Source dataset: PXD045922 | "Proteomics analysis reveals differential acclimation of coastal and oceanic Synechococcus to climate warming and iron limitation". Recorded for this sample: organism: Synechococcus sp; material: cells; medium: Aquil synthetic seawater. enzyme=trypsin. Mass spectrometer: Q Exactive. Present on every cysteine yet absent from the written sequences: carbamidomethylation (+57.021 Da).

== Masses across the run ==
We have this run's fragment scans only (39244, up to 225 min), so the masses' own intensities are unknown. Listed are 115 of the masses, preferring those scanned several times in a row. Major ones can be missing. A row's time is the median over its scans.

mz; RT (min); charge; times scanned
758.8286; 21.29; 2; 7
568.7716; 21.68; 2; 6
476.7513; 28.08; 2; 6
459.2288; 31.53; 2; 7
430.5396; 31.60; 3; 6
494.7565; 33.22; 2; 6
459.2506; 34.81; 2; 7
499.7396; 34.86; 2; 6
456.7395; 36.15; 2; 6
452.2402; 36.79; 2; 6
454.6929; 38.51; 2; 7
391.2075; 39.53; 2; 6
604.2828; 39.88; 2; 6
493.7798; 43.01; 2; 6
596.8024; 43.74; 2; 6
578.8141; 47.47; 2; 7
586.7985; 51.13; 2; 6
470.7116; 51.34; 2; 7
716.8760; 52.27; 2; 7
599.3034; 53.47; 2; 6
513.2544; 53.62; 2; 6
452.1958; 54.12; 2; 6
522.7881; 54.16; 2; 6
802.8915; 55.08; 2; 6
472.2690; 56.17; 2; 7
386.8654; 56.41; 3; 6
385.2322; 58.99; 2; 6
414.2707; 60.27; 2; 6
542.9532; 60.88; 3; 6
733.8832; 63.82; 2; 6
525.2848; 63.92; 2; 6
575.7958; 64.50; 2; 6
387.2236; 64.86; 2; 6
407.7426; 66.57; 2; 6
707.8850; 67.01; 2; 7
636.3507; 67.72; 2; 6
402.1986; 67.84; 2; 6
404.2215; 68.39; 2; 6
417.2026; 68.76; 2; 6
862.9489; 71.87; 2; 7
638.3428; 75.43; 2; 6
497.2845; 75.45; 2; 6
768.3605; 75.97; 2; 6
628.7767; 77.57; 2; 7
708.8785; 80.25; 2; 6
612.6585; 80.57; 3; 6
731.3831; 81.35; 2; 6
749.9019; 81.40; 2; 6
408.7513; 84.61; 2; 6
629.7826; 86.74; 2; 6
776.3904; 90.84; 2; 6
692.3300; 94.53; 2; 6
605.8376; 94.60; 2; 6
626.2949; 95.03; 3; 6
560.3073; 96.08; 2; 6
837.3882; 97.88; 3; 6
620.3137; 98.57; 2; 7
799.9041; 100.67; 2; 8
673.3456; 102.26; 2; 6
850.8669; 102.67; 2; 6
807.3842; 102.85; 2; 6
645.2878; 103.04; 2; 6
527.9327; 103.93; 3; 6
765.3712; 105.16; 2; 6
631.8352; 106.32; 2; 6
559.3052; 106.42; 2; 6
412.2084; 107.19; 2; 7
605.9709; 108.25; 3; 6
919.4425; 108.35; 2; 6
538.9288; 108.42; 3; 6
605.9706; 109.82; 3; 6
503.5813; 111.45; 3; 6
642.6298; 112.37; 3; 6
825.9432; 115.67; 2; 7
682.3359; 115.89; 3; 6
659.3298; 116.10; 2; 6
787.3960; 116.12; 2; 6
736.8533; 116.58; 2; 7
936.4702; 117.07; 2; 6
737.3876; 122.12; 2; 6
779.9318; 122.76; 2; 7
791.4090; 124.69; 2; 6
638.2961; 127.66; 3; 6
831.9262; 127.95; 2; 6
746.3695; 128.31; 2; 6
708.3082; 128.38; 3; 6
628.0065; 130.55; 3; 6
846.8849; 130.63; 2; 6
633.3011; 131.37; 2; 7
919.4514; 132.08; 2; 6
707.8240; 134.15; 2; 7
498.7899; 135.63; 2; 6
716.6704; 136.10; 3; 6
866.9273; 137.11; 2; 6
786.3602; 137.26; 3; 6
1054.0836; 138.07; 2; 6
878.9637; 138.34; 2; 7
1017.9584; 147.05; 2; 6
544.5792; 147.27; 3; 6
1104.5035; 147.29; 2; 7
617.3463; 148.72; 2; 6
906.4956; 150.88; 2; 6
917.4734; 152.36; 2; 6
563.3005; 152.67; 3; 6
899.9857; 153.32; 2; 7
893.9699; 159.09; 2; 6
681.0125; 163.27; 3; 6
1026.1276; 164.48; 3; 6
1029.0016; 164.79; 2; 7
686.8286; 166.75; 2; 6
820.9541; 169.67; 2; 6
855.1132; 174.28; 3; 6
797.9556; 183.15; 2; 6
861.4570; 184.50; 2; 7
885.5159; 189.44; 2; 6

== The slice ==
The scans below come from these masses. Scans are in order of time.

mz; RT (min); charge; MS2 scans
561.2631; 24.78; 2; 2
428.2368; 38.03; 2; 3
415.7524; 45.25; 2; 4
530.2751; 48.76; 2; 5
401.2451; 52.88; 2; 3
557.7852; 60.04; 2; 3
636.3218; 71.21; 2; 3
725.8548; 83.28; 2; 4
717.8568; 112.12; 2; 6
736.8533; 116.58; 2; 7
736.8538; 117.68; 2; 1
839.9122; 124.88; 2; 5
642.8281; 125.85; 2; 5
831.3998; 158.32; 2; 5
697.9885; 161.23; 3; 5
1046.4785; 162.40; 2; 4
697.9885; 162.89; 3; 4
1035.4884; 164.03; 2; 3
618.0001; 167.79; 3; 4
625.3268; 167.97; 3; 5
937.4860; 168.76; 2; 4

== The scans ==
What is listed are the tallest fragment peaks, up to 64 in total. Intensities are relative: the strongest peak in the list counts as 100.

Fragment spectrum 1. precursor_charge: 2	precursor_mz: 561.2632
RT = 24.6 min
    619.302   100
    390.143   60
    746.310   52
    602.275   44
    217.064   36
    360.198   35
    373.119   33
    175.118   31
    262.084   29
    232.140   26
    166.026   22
First choice: M(+15.99)NQIQMQGR, 0.99
Ions assigned: 175.12 y1 | 232.14 y2 | 262.08 b2 | 360.20 y3 | 373.12 b3-NH3 | 390.14 b3 | 602.28 y5-NH3 | 619.30 y5

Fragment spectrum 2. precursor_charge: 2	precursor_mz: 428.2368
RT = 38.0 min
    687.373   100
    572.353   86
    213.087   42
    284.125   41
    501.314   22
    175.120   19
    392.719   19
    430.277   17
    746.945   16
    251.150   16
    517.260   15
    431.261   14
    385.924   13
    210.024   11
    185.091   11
First choice: APDAAAALR, 0.99
Ions assigned: 175.12 y1 | 185.09 int. PD-CO | 213.09 int. PD | 284.13 b3 | 392.72 y8(2+) | 430.28 y4 | 501.31 y5 | 572.35 y6 | 687.37 y7

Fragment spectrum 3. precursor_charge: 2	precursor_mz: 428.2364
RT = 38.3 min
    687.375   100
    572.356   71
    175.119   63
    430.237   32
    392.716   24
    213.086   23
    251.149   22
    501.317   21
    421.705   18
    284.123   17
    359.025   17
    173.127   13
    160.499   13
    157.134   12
The same precursor as scan 2 and at about the same time. The peaks in common include scan 2's b3, y1, y5, y6, y7 and y8(2+).
First choice: APDAAAALR, 0.99
Ions assigned: 175.12 y1 | 213.09 int. PD | 284.12 b3 | 392.72 y8(2+) | 501.32 y5 | 572.36 y6 | 687.38 y7

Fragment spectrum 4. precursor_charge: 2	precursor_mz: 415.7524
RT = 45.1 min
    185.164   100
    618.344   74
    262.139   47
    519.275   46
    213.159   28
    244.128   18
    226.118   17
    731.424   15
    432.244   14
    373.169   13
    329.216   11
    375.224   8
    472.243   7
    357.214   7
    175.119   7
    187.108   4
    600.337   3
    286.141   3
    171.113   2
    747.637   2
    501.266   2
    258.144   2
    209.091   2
First choice: VIVSGIDK, 0.99
Ions assigned: 171.11 int. GI | 185.16 a2 | 187.11 int. VS | 213.16 b2 | 244.13 y2-H2O | 258.14 int. SGI | 262.14 y2 | 286.14 int. GID | 357.21 y3-H2O | 373.17 int. SGID | 375.22 y3 | 432.24 y4 | 501.27 y5-H2O | 519.28 y5 | 600.34 y6-H2O | 618.34 y6 | 731.42 y7

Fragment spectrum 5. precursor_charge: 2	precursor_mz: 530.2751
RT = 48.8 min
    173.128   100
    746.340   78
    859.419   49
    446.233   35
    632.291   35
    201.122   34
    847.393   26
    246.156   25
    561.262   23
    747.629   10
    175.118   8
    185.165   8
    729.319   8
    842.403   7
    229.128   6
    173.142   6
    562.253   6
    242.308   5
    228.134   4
First choice: SIINADAEAR, 0.99
Ions assigned: 173.13 a2 | 175.12 y1 | 201.12 b2 | 228.13 int. IN | 229.13 y2-NH3 | 246.16 y2 | 446.23 y4 | 561.26 y5 | 632.29 y6 | 729.32 y7-NH3 | 746.34 y7 | 842.40 y8-NH3 | 859.42 y8

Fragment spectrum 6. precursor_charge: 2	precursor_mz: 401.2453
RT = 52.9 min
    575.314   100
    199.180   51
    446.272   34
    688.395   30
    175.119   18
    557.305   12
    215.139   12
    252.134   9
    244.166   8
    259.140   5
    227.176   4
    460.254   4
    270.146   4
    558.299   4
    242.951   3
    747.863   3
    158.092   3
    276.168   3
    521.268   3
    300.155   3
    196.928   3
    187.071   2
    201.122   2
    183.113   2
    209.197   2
First choice: IIEGLTR, 0.70; alternatively ILEGITR, 0.30
These differ only by I and L, which have the same mass.
Ions assigned (first sequence): 158.09 y1-NH3 | 175.12 y1 | 187.07 int. EG | 199.18 a2 | 215.14 int. LT | 227.18 b2 | 259.14 y2-NH3 | 276.17 y2 | 300.16 int. IEG | 446.27 y4 | 557.31 y5-H2O | 575.31 y5 | 688.40 y6

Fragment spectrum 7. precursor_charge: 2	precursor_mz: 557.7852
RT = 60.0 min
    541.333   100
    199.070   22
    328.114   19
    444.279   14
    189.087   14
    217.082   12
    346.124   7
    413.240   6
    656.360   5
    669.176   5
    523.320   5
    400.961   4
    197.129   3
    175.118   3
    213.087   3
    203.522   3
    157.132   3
First choice: DTEIDPPLSK, 0.99
Ions assigned: 189.09 a2 | 199.07 b2-H2O | 213.09 int. DP | 217.08 b2 | 328.11 b3-H2O | 346.12 b3 | 444.28 y4 | 523.32 y5-H2O | 541.33 y5 | 656.36 y6

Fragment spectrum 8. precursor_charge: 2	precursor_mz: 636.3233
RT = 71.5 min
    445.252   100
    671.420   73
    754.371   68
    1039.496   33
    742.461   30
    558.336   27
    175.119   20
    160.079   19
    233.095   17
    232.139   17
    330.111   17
First choice: GNDDQALIGGVGR, 0.95
Ions assigned: 175.12 y1 | 232.14 y2 | 445.25 y5 | 558.34 y6 | 671.42 y7 | 742.46 y8

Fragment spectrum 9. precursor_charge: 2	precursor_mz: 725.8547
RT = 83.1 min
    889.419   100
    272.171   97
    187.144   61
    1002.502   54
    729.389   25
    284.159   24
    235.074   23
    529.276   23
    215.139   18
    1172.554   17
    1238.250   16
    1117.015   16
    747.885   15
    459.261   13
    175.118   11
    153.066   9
First choice: TLSM(+15.99)ICSIQEPR, 0.99
Ions assigned: 175.12 y1 | 187.14 a2 | 215.14 b2 | 235.07 int. SM(+15.99) | 272.17 y2 | 284.16 b3-H2O | 529.28 y4 | 729.39 y6 | 889.42 y7 | 1002.50 y8

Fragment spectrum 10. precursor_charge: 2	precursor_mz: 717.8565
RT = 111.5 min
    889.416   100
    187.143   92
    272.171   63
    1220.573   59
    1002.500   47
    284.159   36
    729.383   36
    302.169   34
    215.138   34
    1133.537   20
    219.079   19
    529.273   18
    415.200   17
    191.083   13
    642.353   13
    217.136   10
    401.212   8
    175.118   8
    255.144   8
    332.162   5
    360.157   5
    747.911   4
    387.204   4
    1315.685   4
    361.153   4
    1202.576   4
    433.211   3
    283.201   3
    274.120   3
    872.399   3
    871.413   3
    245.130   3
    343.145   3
Relative to scan 9, this peptide measures about 16.00 Da lighter. Recurring here: that scan's b2, y1, y2, y4, y6, y7 and y8.
First choice: TLSMICSIQEPR, 0.99
Ions assigned: 175.12 y1 | 187.14 a2 | 191.08 int. SM-CO | 215.14 b2 | 217.14 int. MI-CO | 219.08 int. SM | 245.13 int. MI | 255.14 y2-NH3 | 272.17 y2 | 274.12 int. IC | 284.16 b3-H2O | 302.17 b3 | 332.16 int. LSM | 343.15 int. ICS-H2O | 361.15 int. ICS | 401.21 y3 | 415.20 b4-H2O | 433.21 b4 | 529.27 y4 | 642.35 y5 | 729.38 y6 | 871.41 y7-H2O | 889.42 y7 | 1002.50 y8 | 1133.54 y9 | 1220.57 y10

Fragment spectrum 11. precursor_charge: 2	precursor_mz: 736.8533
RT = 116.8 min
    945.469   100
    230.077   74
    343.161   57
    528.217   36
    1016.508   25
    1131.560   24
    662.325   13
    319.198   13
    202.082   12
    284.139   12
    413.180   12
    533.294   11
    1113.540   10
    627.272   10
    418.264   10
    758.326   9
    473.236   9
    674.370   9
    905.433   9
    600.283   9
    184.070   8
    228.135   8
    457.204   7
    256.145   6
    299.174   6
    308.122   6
First choice: NDLNAPWEDVTAK, 0.99
Ions assigned: 202.08 a2 | 228.14 int. LN | 230.08 b2 | 256.15 int. PW-CO | 284.14 int. PW | 299.17 int. LNA | 319.20 y3 | 343.16 b3 | 413.18 int. PWE | 418.26 y4 | 457.20 b4 | 473.24 y8(2+) | 533.29 y5 | 627.27 int. PWEDV | 662.33 y6 | 945.47 y8 | 1016.51 y9

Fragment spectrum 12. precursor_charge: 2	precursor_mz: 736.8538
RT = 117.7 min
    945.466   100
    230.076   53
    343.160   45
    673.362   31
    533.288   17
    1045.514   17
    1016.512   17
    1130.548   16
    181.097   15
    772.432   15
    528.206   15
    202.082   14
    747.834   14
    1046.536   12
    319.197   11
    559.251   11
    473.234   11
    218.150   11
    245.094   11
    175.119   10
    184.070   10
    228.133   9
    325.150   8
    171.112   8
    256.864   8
The same precursor as scan 11. The peaks in common include that scan's b2, b3, y3, y5, y8, y8(2+) and y9.
First choice: NDLNAPWEDVTAK, 0.99
Ions assigned: 202.08 a2 | 218.15 y2 | 228.13 int. LN | 230.08 b2 | 319.20 y3 | 325.15 b3-H2O | 343.16 b3 | 473.23 y8(2+) | 528.21 int. PWED | 533.29 y5 | 945.47 y8 | 1016.51 y9 | 1130.55 y10

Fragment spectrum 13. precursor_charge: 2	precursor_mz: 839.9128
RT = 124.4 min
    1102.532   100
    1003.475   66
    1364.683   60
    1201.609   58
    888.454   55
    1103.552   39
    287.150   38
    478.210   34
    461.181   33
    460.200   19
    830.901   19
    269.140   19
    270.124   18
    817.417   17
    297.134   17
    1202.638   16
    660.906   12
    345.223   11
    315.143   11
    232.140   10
First choice: QWYVVDAENQTLGR, 0.99
Ions assigned: 232.14 y2 | 287.15 a2 | 297.13 b2-H2O | 315.14 b2 | 345.22 y3 | 460.20 b3-H2O | 461.18 b3-NH3 | 478.21 b3 | 817.42 y7 | 830.90 parent-H2O(2+) | 888.45 y8 | 1003.48 y9 | 1102.53 y10 | 1201.61 y11 | 1364.68 y12

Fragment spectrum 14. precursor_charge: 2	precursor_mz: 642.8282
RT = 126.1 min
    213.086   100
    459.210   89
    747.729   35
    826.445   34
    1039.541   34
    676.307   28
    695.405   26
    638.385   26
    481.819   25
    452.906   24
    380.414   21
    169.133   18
First choice: KAEPVLGMPDLD, 0.90
Ions assigned: 459.21 y4 | 638.39 b6 | 695.41 b7 | 826.45 b8

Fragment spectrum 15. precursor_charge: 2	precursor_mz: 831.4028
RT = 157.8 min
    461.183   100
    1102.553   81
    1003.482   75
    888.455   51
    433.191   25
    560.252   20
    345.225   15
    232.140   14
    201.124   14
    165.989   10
Compared with scan 13, the neutral mass is about 17.02 Da lighter. The peaks in common include that scan's y2, y3, y8, y9 and y10. Moved by the same mass: that scan's b3 to 461.18.
First choice: (-17.03)-QWYVVDAENQTLGR, 0.90
Ions assigned: 232.14 y2 | 345.23 y3 | 433.19 a3 | 461.18 b3 | 560.25 b4 | 888.46 y8 | 1003.48 y9 | 1102.55 y10

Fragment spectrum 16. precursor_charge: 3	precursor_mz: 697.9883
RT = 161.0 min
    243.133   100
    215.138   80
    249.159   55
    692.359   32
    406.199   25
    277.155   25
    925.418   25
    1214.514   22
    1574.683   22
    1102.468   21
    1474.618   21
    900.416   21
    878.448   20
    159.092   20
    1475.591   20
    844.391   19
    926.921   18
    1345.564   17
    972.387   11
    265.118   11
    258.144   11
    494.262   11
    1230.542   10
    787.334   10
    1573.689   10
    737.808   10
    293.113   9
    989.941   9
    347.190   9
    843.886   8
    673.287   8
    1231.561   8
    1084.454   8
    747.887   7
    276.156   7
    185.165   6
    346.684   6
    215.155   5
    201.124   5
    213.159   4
First choice: IEYIVEDGASDWPTFAEK with a sodium ion in place of a proton (+21.982 Da) (unlocalised), 0.90
Ions assigned: 159.09 immonium W | 185.17 int. IV-CO | 213.16 int. IV | 215.14 a2 | 243.13 b2 | 249.16 int. YI-CO | 258.14 y2-H2O | 265.12 int. EY-CO | 276.16 y2 | 277.16 int. YI | 293.11 int. EY | 346.68 y6(2+) | 347.19 y3 | 406.20 b3 | 494.26 y4 | 673.29 y12(2+) | 692.36 y6 | 737.81 y13(2+) | 787.33 y14(2+) | 843.89 y15(2+) | 878.45 y7 | 925.42 y16(2+) | 989.94 y17(2+) | 1084.45 y9-H2O | 1102.47 y9 | 1214.51 b11 | 1230.54 y11 | 1345.56 y12 | 1474.62 y13 | 1573.69 y14

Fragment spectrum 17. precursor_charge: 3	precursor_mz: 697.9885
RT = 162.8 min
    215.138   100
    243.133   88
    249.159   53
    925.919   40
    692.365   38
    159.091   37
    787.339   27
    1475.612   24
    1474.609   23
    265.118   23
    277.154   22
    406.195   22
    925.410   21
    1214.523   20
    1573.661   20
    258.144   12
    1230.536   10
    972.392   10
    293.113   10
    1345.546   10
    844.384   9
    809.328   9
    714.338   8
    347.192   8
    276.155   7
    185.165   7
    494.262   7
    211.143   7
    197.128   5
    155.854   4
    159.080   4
Same precursor as scan 16, but 2 min later. Recurring here: that scan's y4, y6, y11, y12, y13, y14, y14(2+) and y16(2+).
First choice: IEYIVEDGASDWPTFAEK plus a sodium ion in place of a proton (+21.982 Da), site not determined, 0.90
Ions assigned: 159.09 immonium W | 215.14 a2 | 243.13 b2 | 249.16 int. YI-CO | 258.14 y2-H2O | 265.12 int. EY-CO | 276.16 y2 | 277.15 int. YI | 293.11 int. EY | 347.19 y3 | 406.20 b3 | 494.26 y4 | 692.37 y6 | 787.34 y14(2+) | 925.41 y16(2+) | 925.92 y16(2+) M+1 | 1214.52 b11 | 1230.54 y11 | 1345.55 y12 | 1474.61 y13 | 1475.61 y13 M+1 | 1573.66 y14

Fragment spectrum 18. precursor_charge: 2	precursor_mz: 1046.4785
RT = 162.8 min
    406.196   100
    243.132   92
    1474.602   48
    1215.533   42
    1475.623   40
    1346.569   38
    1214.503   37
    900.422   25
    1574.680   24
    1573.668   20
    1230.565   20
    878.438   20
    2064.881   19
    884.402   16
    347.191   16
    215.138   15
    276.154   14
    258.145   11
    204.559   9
First choice: IEYIVEDGASDWPTFAEK with a sodium ion in place of a proton (+21.982 Da); the site is not settled, 0.40
Ions assigned: 215.14 a2 | 243.13 b2 | 258.15 y2-H2O | 276.15 y2 | 347.19 y3 | 406.20 b3 | 878.44 y7 | 884.40 b7 | 1214.50 b11 | 1474.60 y13 | 1573.67 y14 | 1574.68 y14 M+1

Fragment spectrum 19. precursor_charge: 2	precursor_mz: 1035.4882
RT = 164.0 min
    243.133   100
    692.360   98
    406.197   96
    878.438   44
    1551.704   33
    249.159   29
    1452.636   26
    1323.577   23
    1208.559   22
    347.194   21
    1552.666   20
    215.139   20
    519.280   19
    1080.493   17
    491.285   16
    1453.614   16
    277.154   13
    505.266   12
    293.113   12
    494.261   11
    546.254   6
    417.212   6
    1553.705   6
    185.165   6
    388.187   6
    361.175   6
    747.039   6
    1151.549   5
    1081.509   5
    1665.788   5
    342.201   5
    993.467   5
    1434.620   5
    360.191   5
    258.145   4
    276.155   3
Relative to scan 16, this peptide measures about 21.98 Da lighter. Shared peaks include scan 16's b2, b3, y2, y3, y4, y6 and y7. Shifted by that mass: that scan's y9 to 1080.49, y11 to 1208.56, y12 to 1323.58, y13 to 1452.64, y14 to 1551.70.
First choice: IEYIVEDGASDWPTFAEK, 0.99
Ions assigned: 215.14 a2 | 243.13 b2 | 249.16 int. YI-CO | 258.15 y2-H2O | 276.16 y2 | 277.15 int. YI | 293.11 int. EY | 342.20 int. IVE | 347.19 y3 | 388.19 b3-H2O | 406.20 b3 | 417.21 int. PTFA | 491.29 a4 | 494.26 y4 | 505.27 int. EYIV | 519.28 b4 | 546.25 int. PTFAE | 692.36 y6 | 878.44 y7 | 993.47 y8 | 1080.49 y9 | 1151.55 y10 | 1208.56 y11 | 1323.58 y12 | 1434.62 y13-H2O | 1452.64 y13 | 1551.70 y14

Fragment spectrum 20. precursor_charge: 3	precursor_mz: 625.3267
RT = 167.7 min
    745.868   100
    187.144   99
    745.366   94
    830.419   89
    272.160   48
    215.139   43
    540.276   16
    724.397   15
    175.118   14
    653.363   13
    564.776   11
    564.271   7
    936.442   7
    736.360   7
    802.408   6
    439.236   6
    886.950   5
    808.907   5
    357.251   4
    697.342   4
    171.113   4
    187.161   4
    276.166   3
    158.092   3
First choice: TLGLPTGPYVEALTYTR + a sodium ion in place of a proton (+21.982 Da) (site open), 0.90
Ions assigned: 158.09 y1-NH3 | 171.11 int. LG | 175.12 y1 | 187.14 a2 | 215.14 b2 | 272.16 b3 | 276.17 y2 | 540.28 y4 | 653.36 y5 | 724.40 y6 | 736.36 y13-H2O(2+) | 745.37 y13(2+) | 745.87 y13(2+) M+1 | 830.42 y15(2+)

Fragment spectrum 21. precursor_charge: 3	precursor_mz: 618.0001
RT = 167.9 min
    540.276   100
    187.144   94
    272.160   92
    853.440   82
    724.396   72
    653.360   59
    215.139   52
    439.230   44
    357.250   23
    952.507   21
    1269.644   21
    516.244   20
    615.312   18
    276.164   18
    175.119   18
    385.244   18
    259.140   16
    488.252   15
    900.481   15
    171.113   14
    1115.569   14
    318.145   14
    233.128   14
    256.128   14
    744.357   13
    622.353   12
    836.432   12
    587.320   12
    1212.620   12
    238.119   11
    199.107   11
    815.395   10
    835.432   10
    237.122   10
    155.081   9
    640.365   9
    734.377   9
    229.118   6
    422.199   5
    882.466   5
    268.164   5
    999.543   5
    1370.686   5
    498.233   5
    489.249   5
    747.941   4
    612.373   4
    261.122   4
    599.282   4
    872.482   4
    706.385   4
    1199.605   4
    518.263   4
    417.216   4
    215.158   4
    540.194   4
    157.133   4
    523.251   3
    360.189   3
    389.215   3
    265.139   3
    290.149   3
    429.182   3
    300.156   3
Compared with scan 20, the neutral mass is about 21.98 Da lighter. The peaks in common include scan 20's b2, b3, y1, y2, y4, y5 and y6. Moved by the same mass, divided by the ion's charge: that scan's y13(2+) to 734.38.
First choice: TLGLPTGPYVEALTYTR, 0.99
Ions assigned: 155.08 int. GP | 171.11 int. LG | 175.12 y1 | 187.14 a2 | 199.11 int. PT | 215.14 b2 | 229.12 int. VE | 233.13 int. PY-CO | 238.12 int. PTG-H2O | 256.13 int. PTG | 259.14 y2-NH3 | 261.12 int. PY | 268.16 int. GLP | 272.16 b3 | 276.16 y2 | 300.16 int. VEA | 318.15 int. GPY | 357.25 a4 | 360.19 int. PYV | 385.24 b4 | 417.22 int. GPYV | 422.20 y3-NH3 | 439.23 y3 | 516.24 int. PTGPY | 523.25 y4-NH3 | 540.28 y4 | 612.37 a7 | 615.31 int. PTGPYV | 622.35 b7-H2O | 640.37 b7 | 653.36 y5 | 706.39 y6-H2O | 724.40 y6 | 734.38 y13(2+) | 835.43 y7-H2O | 853.44 y7 | 872.48 a9 | 882.47 b9-H2O | 900.48 b9 | 952.51 y8 | 999.54 b10 | 1115.57 y9 | 1212.62 y10 | 1269.64 y11 | 1370.69 y12

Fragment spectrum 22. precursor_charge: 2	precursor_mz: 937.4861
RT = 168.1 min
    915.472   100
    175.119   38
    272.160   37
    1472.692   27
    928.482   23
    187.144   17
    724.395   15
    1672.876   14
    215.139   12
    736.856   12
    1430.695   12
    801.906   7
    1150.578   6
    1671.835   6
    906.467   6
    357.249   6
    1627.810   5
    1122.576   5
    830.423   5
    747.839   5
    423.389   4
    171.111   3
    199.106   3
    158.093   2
First choice: TLGLPTGPYVEALTYTR with a sodium ion in place of a proton (+21.982 Da) (unlocalised), 0.40
Ions assigned: 158.09 y1-NH3 | 171.11 int. LG | 175.12 y1 | 187.14 a2 | 199.11 int. PT | 215.14 b2 | 272.16 b3 | 724.40 y6 | 736.86 y13-NH3(2+) | 801.91 y14(2+) | 830.42 y15(2+) | 928.48 parent-H2O(2+) | 1122.58 a11 | 1150.58 b11 | 1472.69 y13-NH3

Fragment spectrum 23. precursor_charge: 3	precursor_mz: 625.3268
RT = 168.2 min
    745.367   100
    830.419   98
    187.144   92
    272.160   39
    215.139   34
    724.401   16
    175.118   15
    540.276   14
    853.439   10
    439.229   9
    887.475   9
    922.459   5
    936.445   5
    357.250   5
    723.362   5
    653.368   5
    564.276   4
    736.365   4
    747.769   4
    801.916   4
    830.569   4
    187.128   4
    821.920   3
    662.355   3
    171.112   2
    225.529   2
Same neutral mass and time as scan 20, whose b2, b3, y4, y5, y6, y13(2+) and y15(2+) recur. So this is probably the same peptide, though this scan can't settle it alone.
First choice: unidentified

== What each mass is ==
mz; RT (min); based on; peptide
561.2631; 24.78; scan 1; M(+15.99)NQIQMQGR
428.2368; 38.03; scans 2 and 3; APDAAAALR
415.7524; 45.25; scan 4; VIVSGIDK
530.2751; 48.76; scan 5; SIINADAEAR
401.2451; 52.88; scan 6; IIEGLTR (I or L uncertain)
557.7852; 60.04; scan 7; DTEIDPPLSK
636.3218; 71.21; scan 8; GNDDQALIGGVGR
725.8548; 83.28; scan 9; TLSM(+15.99)ICSIQEPR
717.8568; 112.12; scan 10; TLSMICSIQEPR
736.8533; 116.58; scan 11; NDLNAPWEDVTAK
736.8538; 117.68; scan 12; NDLNAPWEDVTAK
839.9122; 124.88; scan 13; QWYVVDAENQTLGR
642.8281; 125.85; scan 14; KAEPVLGMPDLD
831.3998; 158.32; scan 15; (-17.03)-QWYVVDAENQTLGR
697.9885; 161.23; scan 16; IEYIVEDGASDWPTFAEK with a sodium ion in place of a proton (+21.982 Da) (unlocalised)
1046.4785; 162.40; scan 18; IEYIVEDGASDWPTFAEK and a sodium ion in place of a proton (+21.982 Da), position not fixed by the fragments (only a guess)
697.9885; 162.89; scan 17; IEYIVEDGASDWPTFAEK and a sodium ion in place of a proton (+21.982 Da), position not fixed by the fragments
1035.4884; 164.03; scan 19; IEYIVEDGASDWPTFAEK
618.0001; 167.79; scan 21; TLGLPTGPYVEALTYTR
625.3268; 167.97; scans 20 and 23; TLGLPTGPYVEALTYTR plus a sodium ion in place of a proton (+21.982 Da), site not determined
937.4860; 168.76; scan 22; TLGLPTGPYVEALTYTR, carrying a sodium ion in place of a proton (+21.982 Da) at an undetermined site (only a guess)